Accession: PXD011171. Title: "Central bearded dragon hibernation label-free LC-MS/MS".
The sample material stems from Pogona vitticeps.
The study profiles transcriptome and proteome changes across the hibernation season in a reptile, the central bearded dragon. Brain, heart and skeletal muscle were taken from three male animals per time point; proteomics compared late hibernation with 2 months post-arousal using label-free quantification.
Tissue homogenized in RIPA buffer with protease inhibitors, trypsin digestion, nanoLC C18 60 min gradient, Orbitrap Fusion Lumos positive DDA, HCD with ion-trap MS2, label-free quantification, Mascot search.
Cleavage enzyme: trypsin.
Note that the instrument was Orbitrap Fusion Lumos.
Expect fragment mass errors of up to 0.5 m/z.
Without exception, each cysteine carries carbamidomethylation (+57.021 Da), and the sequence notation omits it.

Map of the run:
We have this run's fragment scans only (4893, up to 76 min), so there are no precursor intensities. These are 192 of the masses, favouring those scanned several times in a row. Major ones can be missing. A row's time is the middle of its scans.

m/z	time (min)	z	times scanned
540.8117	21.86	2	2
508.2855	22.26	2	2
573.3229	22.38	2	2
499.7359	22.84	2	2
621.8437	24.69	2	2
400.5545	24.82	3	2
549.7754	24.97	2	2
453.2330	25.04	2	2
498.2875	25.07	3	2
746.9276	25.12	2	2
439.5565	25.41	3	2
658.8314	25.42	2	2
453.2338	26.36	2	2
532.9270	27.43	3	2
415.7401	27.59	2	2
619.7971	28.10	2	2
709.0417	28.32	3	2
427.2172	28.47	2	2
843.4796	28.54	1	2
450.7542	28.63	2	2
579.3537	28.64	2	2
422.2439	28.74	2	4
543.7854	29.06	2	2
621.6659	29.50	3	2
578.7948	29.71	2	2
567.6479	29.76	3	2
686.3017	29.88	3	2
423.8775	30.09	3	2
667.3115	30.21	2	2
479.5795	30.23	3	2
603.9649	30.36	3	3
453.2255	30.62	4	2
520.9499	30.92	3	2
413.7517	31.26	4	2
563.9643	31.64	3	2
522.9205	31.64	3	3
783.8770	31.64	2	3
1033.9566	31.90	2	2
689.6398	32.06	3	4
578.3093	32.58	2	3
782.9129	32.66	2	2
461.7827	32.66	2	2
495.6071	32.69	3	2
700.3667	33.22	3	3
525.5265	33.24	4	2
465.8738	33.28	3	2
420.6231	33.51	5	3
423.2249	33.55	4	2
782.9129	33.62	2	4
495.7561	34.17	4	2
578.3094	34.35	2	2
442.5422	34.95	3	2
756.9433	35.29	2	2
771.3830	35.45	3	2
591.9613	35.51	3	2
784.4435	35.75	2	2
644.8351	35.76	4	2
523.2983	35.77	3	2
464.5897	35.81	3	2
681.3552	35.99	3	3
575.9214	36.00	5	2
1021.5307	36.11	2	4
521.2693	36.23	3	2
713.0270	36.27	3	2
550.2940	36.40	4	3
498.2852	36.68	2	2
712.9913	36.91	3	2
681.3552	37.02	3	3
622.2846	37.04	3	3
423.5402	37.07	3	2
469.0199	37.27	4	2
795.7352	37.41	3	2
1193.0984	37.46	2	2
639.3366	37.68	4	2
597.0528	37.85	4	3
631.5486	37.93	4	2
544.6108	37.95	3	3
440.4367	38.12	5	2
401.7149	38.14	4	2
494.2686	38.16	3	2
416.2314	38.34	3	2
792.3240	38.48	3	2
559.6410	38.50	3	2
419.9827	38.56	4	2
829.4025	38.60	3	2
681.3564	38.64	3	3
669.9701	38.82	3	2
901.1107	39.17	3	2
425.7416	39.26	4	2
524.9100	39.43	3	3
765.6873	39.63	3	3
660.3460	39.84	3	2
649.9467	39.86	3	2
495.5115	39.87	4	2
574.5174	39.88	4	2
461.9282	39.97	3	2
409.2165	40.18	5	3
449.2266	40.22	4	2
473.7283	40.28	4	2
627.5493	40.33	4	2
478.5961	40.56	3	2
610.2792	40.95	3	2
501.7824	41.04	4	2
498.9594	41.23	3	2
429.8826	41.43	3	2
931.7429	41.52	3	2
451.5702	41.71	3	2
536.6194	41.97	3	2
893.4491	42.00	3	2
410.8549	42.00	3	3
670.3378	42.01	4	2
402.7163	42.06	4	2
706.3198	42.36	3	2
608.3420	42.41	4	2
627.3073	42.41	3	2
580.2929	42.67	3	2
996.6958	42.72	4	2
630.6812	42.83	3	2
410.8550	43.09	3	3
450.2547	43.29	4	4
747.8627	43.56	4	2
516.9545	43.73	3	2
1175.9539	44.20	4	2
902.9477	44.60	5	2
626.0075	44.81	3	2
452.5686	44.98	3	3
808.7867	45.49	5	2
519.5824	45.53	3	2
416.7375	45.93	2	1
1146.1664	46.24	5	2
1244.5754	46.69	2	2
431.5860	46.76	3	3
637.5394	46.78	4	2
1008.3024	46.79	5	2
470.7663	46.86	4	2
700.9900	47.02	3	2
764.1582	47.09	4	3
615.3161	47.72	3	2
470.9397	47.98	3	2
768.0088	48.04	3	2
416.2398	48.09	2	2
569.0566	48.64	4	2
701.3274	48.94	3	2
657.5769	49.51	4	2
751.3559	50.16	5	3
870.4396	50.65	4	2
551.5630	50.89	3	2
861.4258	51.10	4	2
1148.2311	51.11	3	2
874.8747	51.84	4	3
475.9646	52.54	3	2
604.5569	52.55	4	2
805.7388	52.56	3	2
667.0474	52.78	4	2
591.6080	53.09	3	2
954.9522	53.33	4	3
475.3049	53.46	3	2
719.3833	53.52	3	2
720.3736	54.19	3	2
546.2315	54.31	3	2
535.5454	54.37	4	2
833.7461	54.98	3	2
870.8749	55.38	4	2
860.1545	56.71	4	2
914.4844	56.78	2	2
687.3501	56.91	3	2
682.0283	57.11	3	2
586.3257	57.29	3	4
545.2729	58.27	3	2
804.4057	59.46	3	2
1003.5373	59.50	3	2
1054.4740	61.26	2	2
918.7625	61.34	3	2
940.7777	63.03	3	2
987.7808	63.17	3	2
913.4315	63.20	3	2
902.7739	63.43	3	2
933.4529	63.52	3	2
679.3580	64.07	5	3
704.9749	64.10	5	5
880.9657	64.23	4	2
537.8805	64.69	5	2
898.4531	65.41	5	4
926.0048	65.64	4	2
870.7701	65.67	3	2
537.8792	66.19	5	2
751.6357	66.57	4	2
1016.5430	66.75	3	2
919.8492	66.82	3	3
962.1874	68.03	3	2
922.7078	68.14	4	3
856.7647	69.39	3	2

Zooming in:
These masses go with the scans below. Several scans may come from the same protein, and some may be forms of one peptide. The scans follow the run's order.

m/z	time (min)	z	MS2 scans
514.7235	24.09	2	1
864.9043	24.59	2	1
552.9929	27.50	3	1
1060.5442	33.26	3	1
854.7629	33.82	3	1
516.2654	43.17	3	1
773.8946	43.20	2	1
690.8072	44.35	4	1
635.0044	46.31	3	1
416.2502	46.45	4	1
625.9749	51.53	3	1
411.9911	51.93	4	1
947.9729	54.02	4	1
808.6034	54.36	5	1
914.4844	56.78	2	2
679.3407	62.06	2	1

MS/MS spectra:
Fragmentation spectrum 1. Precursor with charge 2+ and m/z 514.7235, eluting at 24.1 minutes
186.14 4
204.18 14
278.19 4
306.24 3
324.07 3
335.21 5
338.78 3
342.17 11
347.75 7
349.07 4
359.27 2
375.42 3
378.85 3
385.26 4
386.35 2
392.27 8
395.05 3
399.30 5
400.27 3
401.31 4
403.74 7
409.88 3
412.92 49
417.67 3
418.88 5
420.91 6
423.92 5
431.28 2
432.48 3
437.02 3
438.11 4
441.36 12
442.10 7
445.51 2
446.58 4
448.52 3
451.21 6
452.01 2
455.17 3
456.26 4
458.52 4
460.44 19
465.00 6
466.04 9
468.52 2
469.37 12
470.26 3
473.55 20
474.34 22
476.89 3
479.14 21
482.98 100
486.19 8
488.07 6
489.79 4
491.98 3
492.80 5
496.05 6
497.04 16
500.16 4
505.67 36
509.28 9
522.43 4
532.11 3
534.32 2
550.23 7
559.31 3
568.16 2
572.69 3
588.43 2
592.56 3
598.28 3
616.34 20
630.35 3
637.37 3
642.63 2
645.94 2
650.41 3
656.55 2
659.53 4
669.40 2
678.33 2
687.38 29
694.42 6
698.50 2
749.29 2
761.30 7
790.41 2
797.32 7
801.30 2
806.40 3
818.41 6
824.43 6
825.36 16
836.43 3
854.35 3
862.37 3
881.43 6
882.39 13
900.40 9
What each peak is: y8++ (412.92) | parent-H2O++ (505.67) | y7 (687.38) | y5 (479.14) | y6 (616.34) | b8 (825.36) | y2 (204.18) | b9 (882.39) | y9++ (441.36) | b3 (342.17) | y4 (392.27) | b5 (550.23) | y8 (824.43) | y9 (881.43) | y3 (335.21) | y2-H2O (186.14) | y8-H2O (806.40) | y6-H2O (598.28) | b6 (637.37) | y7-H2O (669.40)
Candidate: M(+15.99)GHAHSGMGK
Assignment confidence: very strong, 99%

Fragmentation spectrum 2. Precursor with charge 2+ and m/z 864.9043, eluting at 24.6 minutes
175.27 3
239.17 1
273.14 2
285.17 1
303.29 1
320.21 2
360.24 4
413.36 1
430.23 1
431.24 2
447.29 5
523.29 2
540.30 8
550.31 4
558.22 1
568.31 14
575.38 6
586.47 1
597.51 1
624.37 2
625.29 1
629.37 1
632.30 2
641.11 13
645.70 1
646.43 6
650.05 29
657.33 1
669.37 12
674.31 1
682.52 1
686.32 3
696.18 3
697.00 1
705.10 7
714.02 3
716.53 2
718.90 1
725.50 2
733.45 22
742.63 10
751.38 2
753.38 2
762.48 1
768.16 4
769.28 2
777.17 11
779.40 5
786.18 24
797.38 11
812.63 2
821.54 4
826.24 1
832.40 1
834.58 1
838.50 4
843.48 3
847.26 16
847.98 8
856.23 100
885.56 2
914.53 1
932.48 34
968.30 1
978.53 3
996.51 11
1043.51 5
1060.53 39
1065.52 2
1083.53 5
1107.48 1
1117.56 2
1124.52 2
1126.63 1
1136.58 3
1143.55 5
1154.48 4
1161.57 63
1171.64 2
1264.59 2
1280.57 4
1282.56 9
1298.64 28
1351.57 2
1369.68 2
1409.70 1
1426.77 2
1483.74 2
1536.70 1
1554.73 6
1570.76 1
What each peak is: parent-H2O++ (856.23) | y11 (1161.57) | y10 (1060.53) | y9 (932.48) | y12++ (650.05) | y12 (1298.64) | y15++ (786.18) | y7 (733.45) | b6 (568.31) | b7 (669.37) | b10 (996.51) | y15-H2O++ (777.17) | b8 (797.38) | y14++ (742.63) | b13 (1282.56) | a6 (540.30) | y5 (575.38) | y6 (646.43) | b16 (1554.73) | y10-NH3 (1043.51) | y11-H2O (1143.55) | b8-H2O (779.40) | y4 (447.29) | b11 (1083.53) | y16++ (821.54) | y12-H2O (1280.57) | b12 (1154.48) | y3 (360.24) | b6-H2O (550.31) | b12-H2O (1136.58) | y1 (175.27) | y8-H2O (843.48) | b10-H2O (978.53) | b11-H2O (1065.52) | b14 (1369.68) | b13-H2O (1264.59) | b5 (431.24)
Candidate: SASGQHTQAQSAQSGQR
Assignment confidence: very strong, 99%

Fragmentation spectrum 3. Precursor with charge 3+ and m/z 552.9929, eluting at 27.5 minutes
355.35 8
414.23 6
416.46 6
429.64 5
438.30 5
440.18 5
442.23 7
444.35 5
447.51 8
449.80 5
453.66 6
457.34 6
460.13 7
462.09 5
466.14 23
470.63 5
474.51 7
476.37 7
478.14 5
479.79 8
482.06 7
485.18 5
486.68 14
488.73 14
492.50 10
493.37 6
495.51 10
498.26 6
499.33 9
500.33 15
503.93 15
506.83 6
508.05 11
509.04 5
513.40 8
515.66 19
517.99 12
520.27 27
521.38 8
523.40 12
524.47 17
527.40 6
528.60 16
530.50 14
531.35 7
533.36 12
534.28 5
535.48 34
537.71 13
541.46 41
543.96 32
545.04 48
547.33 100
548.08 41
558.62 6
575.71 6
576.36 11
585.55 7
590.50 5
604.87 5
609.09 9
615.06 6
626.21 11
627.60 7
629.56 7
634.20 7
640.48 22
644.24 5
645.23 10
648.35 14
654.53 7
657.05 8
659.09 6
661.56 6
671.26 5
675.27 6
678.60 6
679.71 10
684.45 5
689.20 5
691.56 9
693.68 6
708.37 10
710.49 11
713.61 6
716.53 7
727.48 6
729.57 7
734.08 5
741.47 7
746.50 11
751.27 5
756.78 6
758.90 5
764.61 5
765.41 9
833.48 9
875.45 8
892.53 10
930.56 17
What each peak is: none
Candidate: no peptide assigned

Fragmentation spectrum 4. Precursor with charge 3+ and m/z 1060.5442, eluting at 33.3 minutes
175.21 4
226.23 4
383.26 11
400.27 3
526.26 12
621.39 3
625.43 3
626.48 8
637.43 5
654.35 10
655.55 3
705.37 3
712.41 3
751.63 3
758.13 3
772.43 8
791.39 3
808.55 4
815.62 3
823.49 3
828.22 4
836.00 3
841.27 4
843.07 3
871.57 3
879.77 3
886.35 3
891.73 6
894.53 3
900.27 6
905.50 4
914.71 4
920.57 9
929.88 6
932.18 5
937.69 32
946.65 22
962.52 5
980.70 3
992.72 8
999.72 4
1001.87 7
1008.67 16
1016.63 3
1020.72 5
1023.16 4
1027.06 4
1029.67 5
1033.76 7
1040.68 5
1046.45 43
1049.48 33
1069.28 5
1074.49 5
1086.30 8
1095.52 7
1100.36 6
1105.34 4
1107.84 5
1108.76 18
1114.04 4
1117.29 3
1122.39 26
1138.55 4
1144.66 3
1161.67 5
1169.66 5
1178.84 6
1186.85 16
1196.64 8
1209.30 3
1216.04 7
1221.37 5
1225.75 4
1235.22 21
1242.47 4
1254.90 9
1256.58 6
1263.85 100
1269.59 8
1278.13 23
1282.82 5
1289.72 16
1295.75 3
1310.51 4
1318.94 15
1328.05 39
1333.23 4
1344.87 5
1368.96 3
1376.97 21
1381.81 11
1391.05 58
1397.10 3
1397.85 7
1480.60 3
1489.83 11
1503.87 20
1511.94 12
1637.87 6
What each peak is: y24++ (1263.85) | b27++ (1391.05) | y25++ (1328.05) | y8 (937.69) | b22++ (1122.39) | b25++ (1278.13) | y9 (1008.67) | y22++ (1186.85) | b13 (1289.72) | y25-H2O++ (1318.94) | b5 (526.26) | y13 (1381.81) | y3-NH3 (383.26) | b6 (654.35) | y24-H2O++ (1254.90) | y8-NH3 (920.57) | y11 (1196.64) | b19++ (992.72) | b11 (1033.76) | y10 (1095.52) | y15 (1637.87) | b17++ (900.27) | b12 (1161.67) | b6-NH3 (637.43) | b10 (962.52) | b8 (808.55) | b9 (905.50) | y1 (175.21) | b11-NH3 (1016.63) | b12-NH3 (1144.66) | b6 isotope (655.55) | b16++ (836.00) | y5 (625.43) | b7 (751.63) | y6 (712.41) | y3 (400.27)
Candidate: LAGQRQPGPGAQQPRQQGQTSAPQSPQPQR
Assignment confidence: very strong, 99%

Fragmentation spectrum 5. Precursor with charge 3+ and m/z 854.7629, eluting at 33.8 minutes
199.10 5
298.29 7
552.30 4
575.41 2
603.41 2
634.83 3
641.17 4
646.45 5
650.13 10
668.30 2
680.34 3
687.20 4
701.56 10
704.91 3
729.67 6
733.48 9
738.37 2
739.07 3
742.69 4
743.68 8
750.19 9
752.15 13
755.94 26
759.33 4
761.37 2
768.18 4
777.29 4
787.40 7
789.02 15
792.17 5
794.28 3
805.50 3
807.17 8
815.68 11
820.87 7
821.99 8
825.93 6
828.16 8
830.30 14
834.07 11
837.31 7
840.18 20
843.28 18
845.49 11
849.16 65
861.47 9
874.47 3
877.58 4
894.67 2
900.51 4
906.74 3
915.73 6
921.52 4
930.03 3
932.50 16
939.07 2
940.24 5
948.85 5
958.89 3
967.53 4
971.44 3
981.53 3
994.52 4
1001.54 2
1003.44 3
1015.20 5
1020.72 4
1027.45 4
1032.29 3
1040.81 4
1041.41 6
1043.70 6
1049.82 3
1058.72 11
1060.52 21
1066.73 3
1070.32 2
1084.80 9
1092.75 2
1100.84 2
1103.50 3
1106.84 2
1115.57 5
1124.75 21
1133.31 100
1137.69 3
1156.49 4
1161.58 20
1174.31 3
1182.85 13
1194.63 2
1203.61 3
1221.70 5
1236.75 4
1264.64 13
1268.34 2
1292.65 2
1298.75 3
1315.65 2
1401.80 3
Relative to scan 2, this peptide measures about 833.47 Da heavier. Recurring here: scan 2's y5, y6, y7, y9, y10, y11, y12 and y12++. Shifted by that mass: scan 2's b5 to 1264.64 (b13 here), b6 to 1401.80 (b14 here).
What each peak is: y22++ (1133.31) | parent-H2O+++ (849.16) | y22+++ (755.94) | y10 (1060.52) | y11 (1161.58) | y9 (932.50) | y23+++ (789.02) | b15++ (752.15) | y23++ (1182.85) | b13 (1264.64) | b21++ (1058.72) | b14++ (701.56) | y12++ (650.13) | y8 (861.47) | y7 (733.48) | y21++ (1084.80) | b16-H2O++ (807.17) | b3 (298.29) | y6 (646.45) | b2 (199.10) | b9 (921.52) | b20++ (994.52) | y12 (1298.75) | b14 (1401.80) | b24++ (1194.63) | y5 (575.41)
Candidate: TPVPSPVRSASGQHTQAQSAQSGQR
Assignment confidence: very strong, 99%

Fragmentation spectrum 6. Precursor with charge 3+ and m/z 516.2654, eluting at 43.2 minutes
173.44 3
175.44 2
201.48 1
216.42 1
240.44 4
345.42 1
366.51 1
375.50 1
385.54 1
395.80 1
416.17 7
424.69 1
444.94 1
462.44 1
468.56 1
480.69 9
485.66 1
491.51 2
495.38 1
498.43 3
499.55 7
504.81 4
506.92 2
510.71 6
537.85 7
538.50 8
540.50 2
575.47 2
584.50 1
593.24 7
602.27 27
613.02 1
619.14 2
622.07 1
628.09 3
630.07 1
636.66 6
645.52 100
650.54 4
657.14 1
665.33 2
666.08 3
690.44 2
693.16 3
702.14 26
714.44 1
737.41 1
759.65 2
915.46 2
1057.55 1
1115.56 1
What each peak is: y11++ (645.52) | y10++ (602.27) | y12++ (702.14) | y8++ (480.69) | y9++ (537.85) | y7++ (416.17)
Candidate: GSLSQDEVRAESIR
Assignment confidence: very strong, 99%

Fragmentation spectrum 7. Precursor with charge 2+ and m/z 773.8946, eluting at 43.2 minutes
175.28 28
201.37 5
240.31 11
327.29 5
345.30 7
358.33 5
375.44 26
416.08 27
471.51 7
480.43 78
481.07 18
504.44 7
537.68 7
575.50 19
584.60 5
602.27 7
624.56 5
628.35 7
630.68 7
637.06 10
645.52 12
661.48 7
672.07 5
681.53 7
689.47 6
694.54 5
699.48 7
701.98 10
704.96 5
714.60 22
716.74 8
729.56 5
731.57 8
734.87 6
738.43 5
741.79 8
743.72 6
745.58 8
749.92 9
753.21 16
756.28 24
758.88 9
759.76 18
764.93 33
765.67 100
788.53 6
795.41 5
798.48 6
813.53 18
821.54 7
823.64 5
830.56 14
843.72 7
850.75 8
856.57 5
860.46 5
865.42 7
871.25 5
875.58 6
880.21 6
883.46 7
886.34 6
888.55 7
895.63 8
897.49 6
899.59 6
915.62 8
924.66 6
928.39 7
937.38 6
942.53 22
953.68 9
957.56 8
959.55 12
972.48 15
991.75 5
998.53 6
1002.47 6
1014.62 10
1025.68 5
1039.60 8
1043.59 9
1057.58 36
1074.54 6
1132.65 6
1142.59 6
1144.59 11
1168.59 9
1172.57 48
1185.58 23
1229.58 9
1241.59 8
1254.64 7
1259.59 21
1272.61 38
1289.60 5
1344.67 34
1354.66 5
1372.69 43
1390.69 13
Same neutral mass as scan 6, at another charge and at about the same time. Recurring here: that scan's y7++, y8++, y11++ and y12++.
What each peak is: y8++ (480.43) | b11 (1172.57) | b13 (1372.69) | y11-NH3 (1272.61) | y9-NH3 (1057.58) | a13 (1344.67) | parent-H2O++ (764.93) | y1 (175.28) | y7++ (416.08) | y3 (375.44) | y10-NH3 (1185.58) | y8-NH3 (942.53) | b12 (1259.59) | y5 (575.50) | y7-NH3 (813.53) | b9 (972.48) | y7 (830.56) | y8 (959.55) | y11++ (645.52) | a11 (1144.59) | y12++ (701.98) | b10 (1043.59) | y13++ (745.58) | y6 (731.57) | b12-H2O (1241.59) | b4 (345.30) | y4 (504.44) | y9 (1074.54) | b8-H2O (798.48) | y3-NH3 (358.33) | b13-H2O (1354.66) | y11 (1289.60) | b4-H2O (327.29)
Candidate: GSLSQDEVRAESIR
Assignment confidence: very strong, 99%

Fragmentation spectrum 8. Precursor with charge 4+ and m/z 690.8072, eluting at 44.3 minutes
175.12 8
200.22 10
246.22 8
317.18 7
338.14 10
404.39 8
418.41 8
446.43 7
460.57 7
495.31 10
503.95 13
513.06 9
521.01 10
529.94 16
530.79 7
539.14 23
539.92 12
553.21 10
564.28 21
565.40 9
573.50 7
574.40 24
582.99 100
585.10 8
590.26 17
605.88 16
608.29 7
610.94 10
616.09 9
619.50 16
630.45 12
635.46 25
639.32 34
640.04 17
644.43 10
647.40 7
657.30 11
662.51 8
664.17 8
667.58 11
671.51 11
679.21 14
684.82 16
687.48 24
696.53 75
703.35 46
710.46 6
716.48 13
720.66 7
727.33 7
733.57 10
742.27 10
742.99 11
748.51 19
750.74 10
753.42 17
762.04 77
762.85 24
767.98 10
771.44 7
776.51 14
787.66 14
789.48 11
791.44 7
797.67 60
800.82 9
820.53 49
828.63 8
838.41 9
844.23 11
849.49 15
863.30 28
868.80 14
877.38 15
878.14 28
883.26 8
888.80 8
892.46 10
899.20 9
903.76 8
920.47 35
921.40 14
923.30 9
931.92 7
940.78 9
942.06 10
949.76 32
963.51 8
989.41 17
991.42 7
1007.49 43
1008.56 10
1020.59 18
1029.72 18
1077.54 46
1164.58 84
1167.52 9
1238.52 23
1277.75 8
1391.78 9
What each peak is: none
Candidate: unidentified

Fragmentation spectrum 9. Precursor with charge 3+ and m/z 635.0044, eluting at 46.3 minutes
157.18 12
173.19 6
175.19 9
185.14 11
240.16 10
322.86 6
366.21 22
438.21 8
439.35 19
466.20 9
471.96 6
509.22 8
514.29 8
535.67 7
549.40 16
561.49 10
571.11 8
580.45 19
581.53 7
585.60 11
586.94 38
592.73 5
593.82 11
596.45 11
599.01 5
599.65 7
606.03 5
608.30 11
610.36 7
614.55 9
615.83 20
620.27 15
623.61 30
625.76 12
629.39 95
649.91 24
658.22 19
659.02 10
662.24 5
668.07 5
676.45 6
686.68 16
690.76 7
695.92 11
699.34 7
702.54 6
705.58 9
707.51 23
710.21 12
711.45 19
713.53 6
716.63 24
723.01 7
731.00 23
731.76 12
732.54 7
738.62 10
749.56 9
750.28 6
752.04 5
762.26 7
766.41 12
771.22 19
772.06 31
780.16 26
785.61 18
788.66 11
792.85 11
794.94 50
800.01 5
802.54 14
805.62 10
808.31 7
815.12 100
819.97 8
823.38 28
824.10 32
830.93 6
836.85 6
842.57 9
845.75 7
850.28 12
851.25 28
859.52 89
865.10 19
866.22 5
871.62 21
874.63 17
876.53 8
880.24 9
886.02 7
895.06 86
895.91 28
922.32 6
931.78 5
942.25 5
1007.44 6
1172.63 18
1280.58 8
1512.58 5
Against scan 7, this peptide measures about 356.22 Da heavier. Shared peaks include that scan's b11 and y1. Shifted by that mass, divided by the ion's charge: that scan's y7++ to 593.82 (y10++ here), y8++ to 658.22 (y11++ here), y11++ to 823.38 (y14++ here), y12++ to 880.24 (y15++ here).
What each peak is: parent-H2O+++ (629.39) | b11++ (586.94) | y14++ (823.38) | y13++ (780.16) | y6++ (366.21) | y11+++ (439.35) | b16++ (865.10) | y11++ (658.22) | b11 (1172.63) | y14+++ (549.40) | b13++ (686.68) | y1-H2O (157.18) | y10++ (593.82) | b3-H2O (240.16) | y1 (175.19) | y15++ (880.24) | y8++ (466.20) | y7-H2O (842.57) | b15++ (808.31) | b7-H2O (699.34) | y6-H2O (713.53) | y5++ (322.86)
Candidate: GSLSQDEVRAESIRSLR
Assignment confidence: very strong, 99%

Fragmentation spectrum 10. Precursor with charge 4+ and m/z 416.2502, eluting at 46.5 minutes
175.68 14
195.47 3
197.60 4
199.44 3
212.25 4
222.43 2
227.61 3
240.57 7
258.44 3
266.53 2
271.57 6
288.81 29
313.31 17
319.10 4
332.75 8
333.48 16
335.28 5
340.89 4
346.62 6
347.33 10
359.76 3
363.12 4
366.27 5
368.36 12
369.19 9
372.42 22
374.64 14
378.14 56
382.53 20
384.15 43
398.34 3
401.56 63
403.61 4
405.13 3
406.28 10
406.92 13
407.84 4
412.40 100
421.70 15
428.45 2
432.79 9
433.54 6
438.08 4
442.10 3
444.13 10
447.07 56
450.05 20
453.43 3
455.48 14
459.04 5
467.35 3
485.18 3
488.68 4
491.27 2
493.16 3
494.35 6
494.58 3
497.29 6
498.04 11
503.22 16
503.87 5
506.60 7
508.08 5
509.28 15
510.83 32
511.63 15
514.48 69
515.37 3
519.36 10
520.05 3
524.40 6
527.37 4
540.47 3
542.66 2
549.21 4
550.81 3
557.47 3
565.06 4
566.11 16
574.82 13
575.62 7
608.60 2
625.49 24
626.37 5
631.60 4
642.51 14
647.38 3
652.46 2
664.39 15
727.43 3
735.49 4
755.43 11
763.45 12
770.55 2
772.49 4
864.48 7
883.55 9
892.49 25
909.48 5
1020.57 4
What each peak is: y4 (514.48) | y3 (401.56) | b7++ (447.07) | b8++ (510.83) | b7 (892.49) | y5-NH3 (625.49) | b6++ (382.53) | b9-H2O++ (566.11) | b5 (664.39) | y12+++ (509.28) | y5 (642.51) | b9++ (574.82) | b6 (763.45) | y5-NH3 isotope (626.37) | b8 (1020.57) | y4 isotope (515.37) | b5-NH3 (647.38) | y6 (770.55)
Candidate: HQRLEVEKQLLIR
Assignment confidence: very strong, 99%

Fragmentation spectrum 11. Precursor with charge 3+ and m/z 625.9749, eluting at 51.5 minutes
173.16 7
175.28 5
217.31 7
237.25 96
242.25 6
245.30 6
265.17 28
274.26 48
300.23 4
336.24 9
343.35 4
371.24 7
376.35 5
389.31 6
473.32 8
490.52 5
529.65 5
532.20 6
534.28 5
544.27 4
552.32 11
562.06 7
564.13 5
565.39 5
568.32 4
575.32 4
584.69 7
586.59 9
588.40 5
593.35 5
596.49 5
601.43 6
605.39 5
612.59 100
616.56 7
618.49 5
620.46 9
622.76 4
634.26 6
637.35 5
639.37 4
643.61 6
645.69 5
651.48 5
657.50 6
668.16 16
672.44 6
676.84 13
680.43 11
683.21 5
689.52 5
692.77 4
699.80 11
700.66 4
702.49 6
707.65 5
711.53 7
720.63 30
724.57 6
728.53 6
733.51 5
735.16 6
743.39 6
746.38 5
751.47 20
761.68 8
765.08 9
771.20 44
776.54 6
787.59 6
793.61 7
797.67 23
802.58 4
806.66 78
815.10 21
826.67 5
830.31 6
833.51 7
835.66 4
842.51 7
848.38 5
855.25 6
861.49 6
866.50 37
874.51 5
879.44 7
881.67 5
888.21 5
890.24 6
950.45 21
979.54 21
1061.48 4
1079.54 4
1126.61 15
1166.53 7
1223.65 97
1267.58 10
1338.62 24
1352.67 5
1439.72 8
What each peak is: y10++ (612.59) | y10 (1223.65) | a2 (237.25) | y14++ (806.66) | y2 (274.26) | y13++ (771.20) | y7 (866.50) | y12++ (720.63) | b2 (265.17) | y14-H2O++ (797.67) | y8 (979.54) | y6 (751.47) | y11-H2O++ (668.16) | y9 (1126.61) | y11++ (676.84) | y5 (680.43) | y4 (552.32) | parent-H2O+++ (620.46) | b3 (336.24) | y12 (1439.72) | y3-H2O (371.24) | y3 (389.31) | y11 (1352.67) | y1 (175.28) | y4-H2O (534.28)
Candidate: TYATSEPFIDAKYDVR
Assignment confidence: very strong, 99%

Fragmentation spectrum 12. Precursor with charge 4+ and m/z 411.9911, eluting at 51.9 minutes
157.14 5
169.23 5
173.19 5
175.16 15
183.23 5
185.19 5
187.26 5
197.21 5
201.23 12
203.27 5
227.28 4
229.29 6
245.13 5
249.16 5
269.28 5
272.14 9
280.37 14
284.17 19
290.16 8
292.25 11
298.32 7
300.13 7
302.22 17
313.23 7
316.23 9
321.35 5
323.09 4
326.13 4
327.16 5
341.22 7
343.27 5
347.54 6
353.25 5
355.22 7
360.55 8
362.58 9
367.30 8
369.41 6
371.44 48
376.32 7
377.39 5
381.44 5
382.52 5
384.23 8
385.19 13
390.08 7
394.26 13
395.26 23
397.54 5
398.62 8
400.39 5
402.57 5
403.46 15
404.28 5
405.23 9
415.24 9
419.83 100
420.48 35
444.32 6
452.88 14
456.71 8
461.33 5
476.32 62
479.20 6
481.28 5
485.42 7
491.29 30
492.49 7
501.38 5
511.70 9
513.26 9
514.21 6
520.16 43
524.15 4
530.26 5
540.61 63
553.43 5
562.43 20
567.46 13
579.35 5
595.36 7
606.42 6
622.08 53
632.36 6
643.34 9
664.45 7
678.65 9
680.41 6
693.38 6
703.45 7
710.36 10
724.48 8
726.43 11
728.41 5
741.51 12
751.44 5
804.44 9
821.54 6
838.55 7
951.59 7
What each peak is: y7++ (419.83) | y9++ (540.61) | y8++ (476.32) | y10++ (622.08) | y6++ (371.44) | y13+++ (520.16) | y12+++ or b13+++ (491.29) | b7-H2O++ (395.26) | y1 or b2 (175.16) | b8++ or y11+++ (452.88) | y7+++ (280.37) | b4-H2O (385.19) | y6 (741.51) | y11++ (678.65) | y10+++ (415.24) | b3-H2O (272.14) | y6-NH3 (724.48) | b3 (290.16) | y7 (838.55) | y8 (951.59) | y3 (444.32)
Candidate: SSDLYKLPPSLLRR
Assignment confidence: very strong, 99%

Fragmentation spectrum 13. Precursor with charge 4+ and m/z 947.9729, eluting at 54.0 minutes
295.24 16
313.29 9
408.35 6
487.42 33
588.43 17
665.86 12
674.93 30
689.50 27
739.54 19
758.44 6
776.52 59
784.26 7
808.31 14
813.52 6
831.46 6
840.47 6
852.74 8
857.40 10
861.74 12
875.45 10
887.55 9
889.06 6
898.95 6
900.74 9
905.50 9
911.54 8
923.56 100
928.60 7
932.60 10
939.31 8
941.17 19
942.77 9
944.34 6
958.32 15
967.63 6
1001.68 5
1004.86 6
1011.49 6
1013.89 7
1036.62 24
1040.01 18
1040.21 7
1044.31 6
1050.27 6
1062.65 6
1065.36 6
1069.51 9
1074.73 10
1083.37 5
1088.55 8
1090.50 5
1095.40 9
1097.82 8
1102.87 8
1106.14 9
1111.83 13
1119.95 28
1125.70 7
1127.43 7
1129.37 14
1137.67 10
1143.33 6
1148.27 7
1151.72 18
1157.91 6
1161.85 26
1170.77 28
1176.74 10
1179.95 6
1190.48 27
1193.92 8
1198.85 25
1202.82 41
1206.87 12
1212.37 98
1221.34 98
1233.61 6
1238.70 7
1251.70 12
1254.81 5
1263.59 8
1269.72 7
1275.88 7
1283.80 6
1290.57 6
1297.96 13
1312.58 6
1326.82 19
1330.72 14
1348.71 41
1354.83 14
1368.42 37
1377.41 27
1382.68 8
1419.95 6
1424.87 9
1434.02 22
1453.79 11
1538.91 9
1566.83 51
What each peak is: y9 (923.56) | b22++ (1221.34) | b22-H2O++ (1212.37) | y8 (776.52) | y14 (1348.71) | b26-H2O++ or y26-H2O++ (1368.42) | y5 (487.42) | y14++ (674.93) | b21++ (1170.77) | b26++ or y26++ (1377.41) | y7 (689.50) | b21-H2O++ (1161.85) | y10 (1036.62) | b27++ (1434.02) | b25++ (1326.82) | b7 (739.54) | b11 (1151.72) | b19++ (1040.01) | y6 (588.43) | y14-H2O (1330.72) | y13 (1251.70) | b14 (1453.79) | b9-NH3 (932.60) | y11 (1137.67) | y12-H2O (1176.74) | b27-H2O++ (1424.87) | y9-H2O (905.50) | a15 (1538.91) | b23++ (1269.72) | y18-H2O++ (928.60) | b12 (1238.70) | y8-H2O (758.44) | y13-H2O (1233.61)
Candidate: AIPTRTVPISDSSQLPHDYCTTPGGTLFSTTPGGTR
Assignment confidence: very strong, 99%

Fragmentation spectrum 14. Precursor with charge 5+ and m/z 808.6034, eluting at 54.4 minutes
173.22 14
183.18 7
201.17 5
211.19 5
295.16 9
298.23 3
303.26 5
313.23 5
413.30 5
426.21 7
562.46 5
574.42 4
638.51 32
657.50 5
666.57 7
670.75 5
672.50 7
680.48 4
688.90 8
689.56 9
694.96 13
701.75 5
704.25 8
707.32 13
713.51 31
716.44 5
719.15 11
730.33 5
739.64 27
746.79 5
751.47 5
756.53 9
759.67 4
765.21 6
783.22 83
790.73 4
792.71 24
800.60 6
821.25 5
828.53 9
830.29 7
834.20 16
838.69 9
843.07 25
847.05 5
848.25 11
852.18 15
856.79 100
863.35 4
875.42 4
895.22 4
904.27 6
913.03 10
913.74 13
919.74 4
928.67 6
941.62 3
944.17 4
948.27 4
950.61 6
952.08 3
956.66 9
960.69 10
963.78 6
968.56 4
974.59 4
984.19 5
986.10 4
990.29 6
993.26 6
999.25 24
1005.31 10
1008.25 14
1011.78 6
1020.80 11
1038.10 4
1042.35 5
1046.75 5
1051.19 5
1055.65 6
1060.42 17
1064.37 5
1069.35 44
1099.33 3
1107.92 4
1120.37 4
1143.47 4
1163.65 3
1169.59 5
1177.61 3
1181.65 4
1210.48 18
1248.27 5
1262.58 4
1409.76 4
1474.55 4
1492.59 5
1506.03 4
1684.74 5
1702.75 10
What each peak is: y15++ (856.79) | y14++ (783.22) | y20++ (1069.35) | y11++ (638.51) | y20+++ (713.51) | y13++ (739.64) | y33+++ (1210.48) | y20-H2O++ or y20-NH3++ (1060.42) | y23+++ (834.20) | a2 (173.22) | y19++ (1020.80) | y16++ (913.03) | b13++ (689.56) | y12++ (688.90) | b2-H2O (183.18) | b2 (201.17) | y2 (303.26) | b12 (1262.58) | b17++ (952.08) | b3 (298.23)
Candidate: TVPISDSSQLPHDYCTTPGGTLFSTTPGGTRIIYDRK
Assignment confidence: very strong, 99%

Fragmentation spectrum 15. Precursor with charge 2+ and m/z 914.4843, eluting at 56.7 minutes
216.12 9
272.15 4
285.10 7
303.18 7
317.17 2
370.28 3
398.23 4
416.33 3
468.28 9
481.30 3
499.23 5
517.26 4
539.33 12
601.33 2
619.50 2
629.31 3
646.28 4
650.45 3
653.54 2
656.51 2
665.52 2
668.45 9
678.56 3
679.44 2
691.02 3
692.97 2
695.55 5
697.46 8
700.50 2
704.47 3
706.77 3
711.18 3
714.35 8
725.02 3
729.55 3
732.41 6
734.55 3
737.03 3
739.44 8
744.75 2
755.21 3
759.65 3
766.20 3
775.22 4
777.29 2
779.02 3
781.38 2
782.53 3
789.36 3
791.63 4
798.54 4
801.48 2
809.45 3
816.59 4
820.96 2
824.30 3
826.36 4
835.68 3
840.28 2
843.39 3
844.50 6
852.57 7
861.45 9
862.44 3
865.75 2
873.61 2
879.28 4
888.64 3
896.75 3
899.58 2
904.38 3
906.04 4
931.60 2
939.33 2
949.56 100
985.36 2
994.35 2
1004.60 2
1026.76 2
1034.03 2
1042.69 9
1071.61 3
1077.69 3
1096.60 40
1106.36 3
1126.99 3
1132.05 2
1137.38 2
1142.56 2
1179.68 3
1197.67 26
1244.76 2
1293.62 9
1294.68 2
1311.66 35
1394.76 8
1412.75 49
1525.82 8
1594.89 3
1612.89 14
What each peak is: y9 (949.56) | y13 (1412.75) | y10 (1096.60) | y12 (1311.66) | y11 (1197.67) | y15 (1612.89) | y5 (539.33) | b2 (216.12) | y6 (668.45) | y4 (468.28) | b8-H2O (861.45) | y12-H2O (1293.62) | y7 (739.44) | y13-H2O (1394.76) | b7-H2O (714.35) | y14 (1525.82) | b3 (303.18) | b3-H2O (285.10) | y8 (852.57) | b7 (732.41) | b5-H2O (499.23) | b4-H2O (398.23) | y2 (272.15) | b5 (517.26) | b4 (416.33) | y11-H2O (1179.68) | y15-H2O (1594.89) | y6-H2O (650.45) | b10-H2O (1071.61) | b11-H2O (1142.56) | y9-H2O (931.60)
Candidate: SQSLTNTFPLAEAPVPR
Assignment confidence: very strong, 99%

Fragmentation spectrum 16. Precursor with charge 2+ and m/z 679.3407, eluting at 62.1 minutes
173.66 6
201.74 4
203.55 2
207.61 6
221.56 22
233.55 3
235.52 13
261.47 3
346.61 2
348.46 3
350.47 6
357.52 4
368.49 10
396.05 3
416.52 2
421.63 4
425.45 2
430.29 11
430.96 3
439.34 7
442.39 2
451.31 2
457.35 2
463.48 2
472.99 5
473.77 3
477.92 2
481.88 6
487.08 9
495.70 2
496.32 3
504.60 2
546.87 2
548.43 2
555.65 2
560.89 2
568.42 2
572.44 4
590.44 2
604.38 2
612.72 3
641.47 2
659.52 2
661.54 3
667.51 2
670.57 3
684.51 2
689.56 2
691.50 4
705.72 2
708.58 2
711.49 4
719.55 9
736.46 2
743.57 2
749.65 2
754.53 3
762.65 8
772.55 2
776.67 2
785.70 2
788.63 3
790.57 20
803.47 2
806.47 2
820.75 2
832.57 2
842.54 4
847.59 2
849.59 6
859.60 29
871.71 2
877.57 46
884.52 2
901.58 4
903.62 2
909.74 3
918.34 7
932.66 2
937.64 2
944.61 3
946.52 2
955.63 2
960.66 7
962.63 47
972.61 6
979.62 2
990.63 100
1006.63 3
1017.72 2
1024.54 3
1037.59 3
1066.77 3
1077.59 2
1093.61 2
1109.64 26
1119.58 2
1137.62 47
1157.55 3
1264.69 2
What each peak is: b9 (990.63) | b10 (1137.62) | a9 (962.63) | b8 (877.57) | b8-H2O (859.60) | b7 (790.57) | b8-H2O++ (430.29) | b9-H2O++ (487.08) | b6 (719.55) | a8 (849.59) | b9-H2O (972.61) | a6 (691.50) | b5 (572.44) | b7-H2O (772.55) | y5 (568.42)
Candidate: SLRQSFASLFSD
Assignment confidence: very strong, 99%

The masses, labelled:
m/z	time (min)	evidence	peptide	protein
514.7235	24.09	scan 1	M(+15.99)GHAHSGMGK	SYN1
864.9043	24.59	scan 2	SASGQHTQAQSAQSGQR	SYN1
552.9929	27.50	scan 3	unknown	-
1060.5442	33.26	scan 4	LAGQRQPGPGAQQPRQQGQTSAPQSPQPQR	SYN1
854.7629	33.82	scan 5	TPVPSPVRSASGQHTQAQSAQSGQR	SYN1
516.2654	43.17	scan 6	GSLSQDEVRAESIR	SYN1
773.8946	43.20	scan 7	GSLSQDEVRAESIR	SYN1
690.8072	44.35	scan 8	unknown	-
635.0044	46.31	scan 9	GSLSQDEVRAESIRSLR	SYN1
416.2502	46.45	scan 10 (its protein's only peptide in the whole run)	HQRLEVEKQLLIR	CCDC127 (rests on one peptide)
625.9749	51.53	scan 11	TYATSEPFIDAKYDVR	SYN1
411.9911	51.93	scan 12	SSDLYKLPPSLLRR	TAC3
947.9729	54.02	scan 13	AIPTRTVPISDSSQLPHDYCTTPGGTLFSTTPGGTR	EIF4EBP2
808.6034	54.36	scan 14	TVPISDSSQLPHDYCTTPGGTLFSTTPGGTRIIYDRK	EIF4EBP2
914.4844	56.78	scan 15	SQSLTNTFPLAEAPVPR	SYN1
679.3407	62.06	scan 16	SLRQSFASLFSD	SYN1

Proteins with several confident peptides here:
- Scans 1, 2, 4, 5, 6, 7, 9, 11, 15 and 16: 9 peptides of Synapsin-1 (SYN1, A0A6J0TY68). These scans cover residues 272-281, 302-317, 423-447, 518-547 and 688-730 of its 730 residues.
- Scans 13 and 14: 2 peptides of Eukaryotic translation initiation factor 4E-binding protein 2 (EIF4EBP2, A0A6J0SQZ0). These scans cover residues 14-55 of its 115 residues.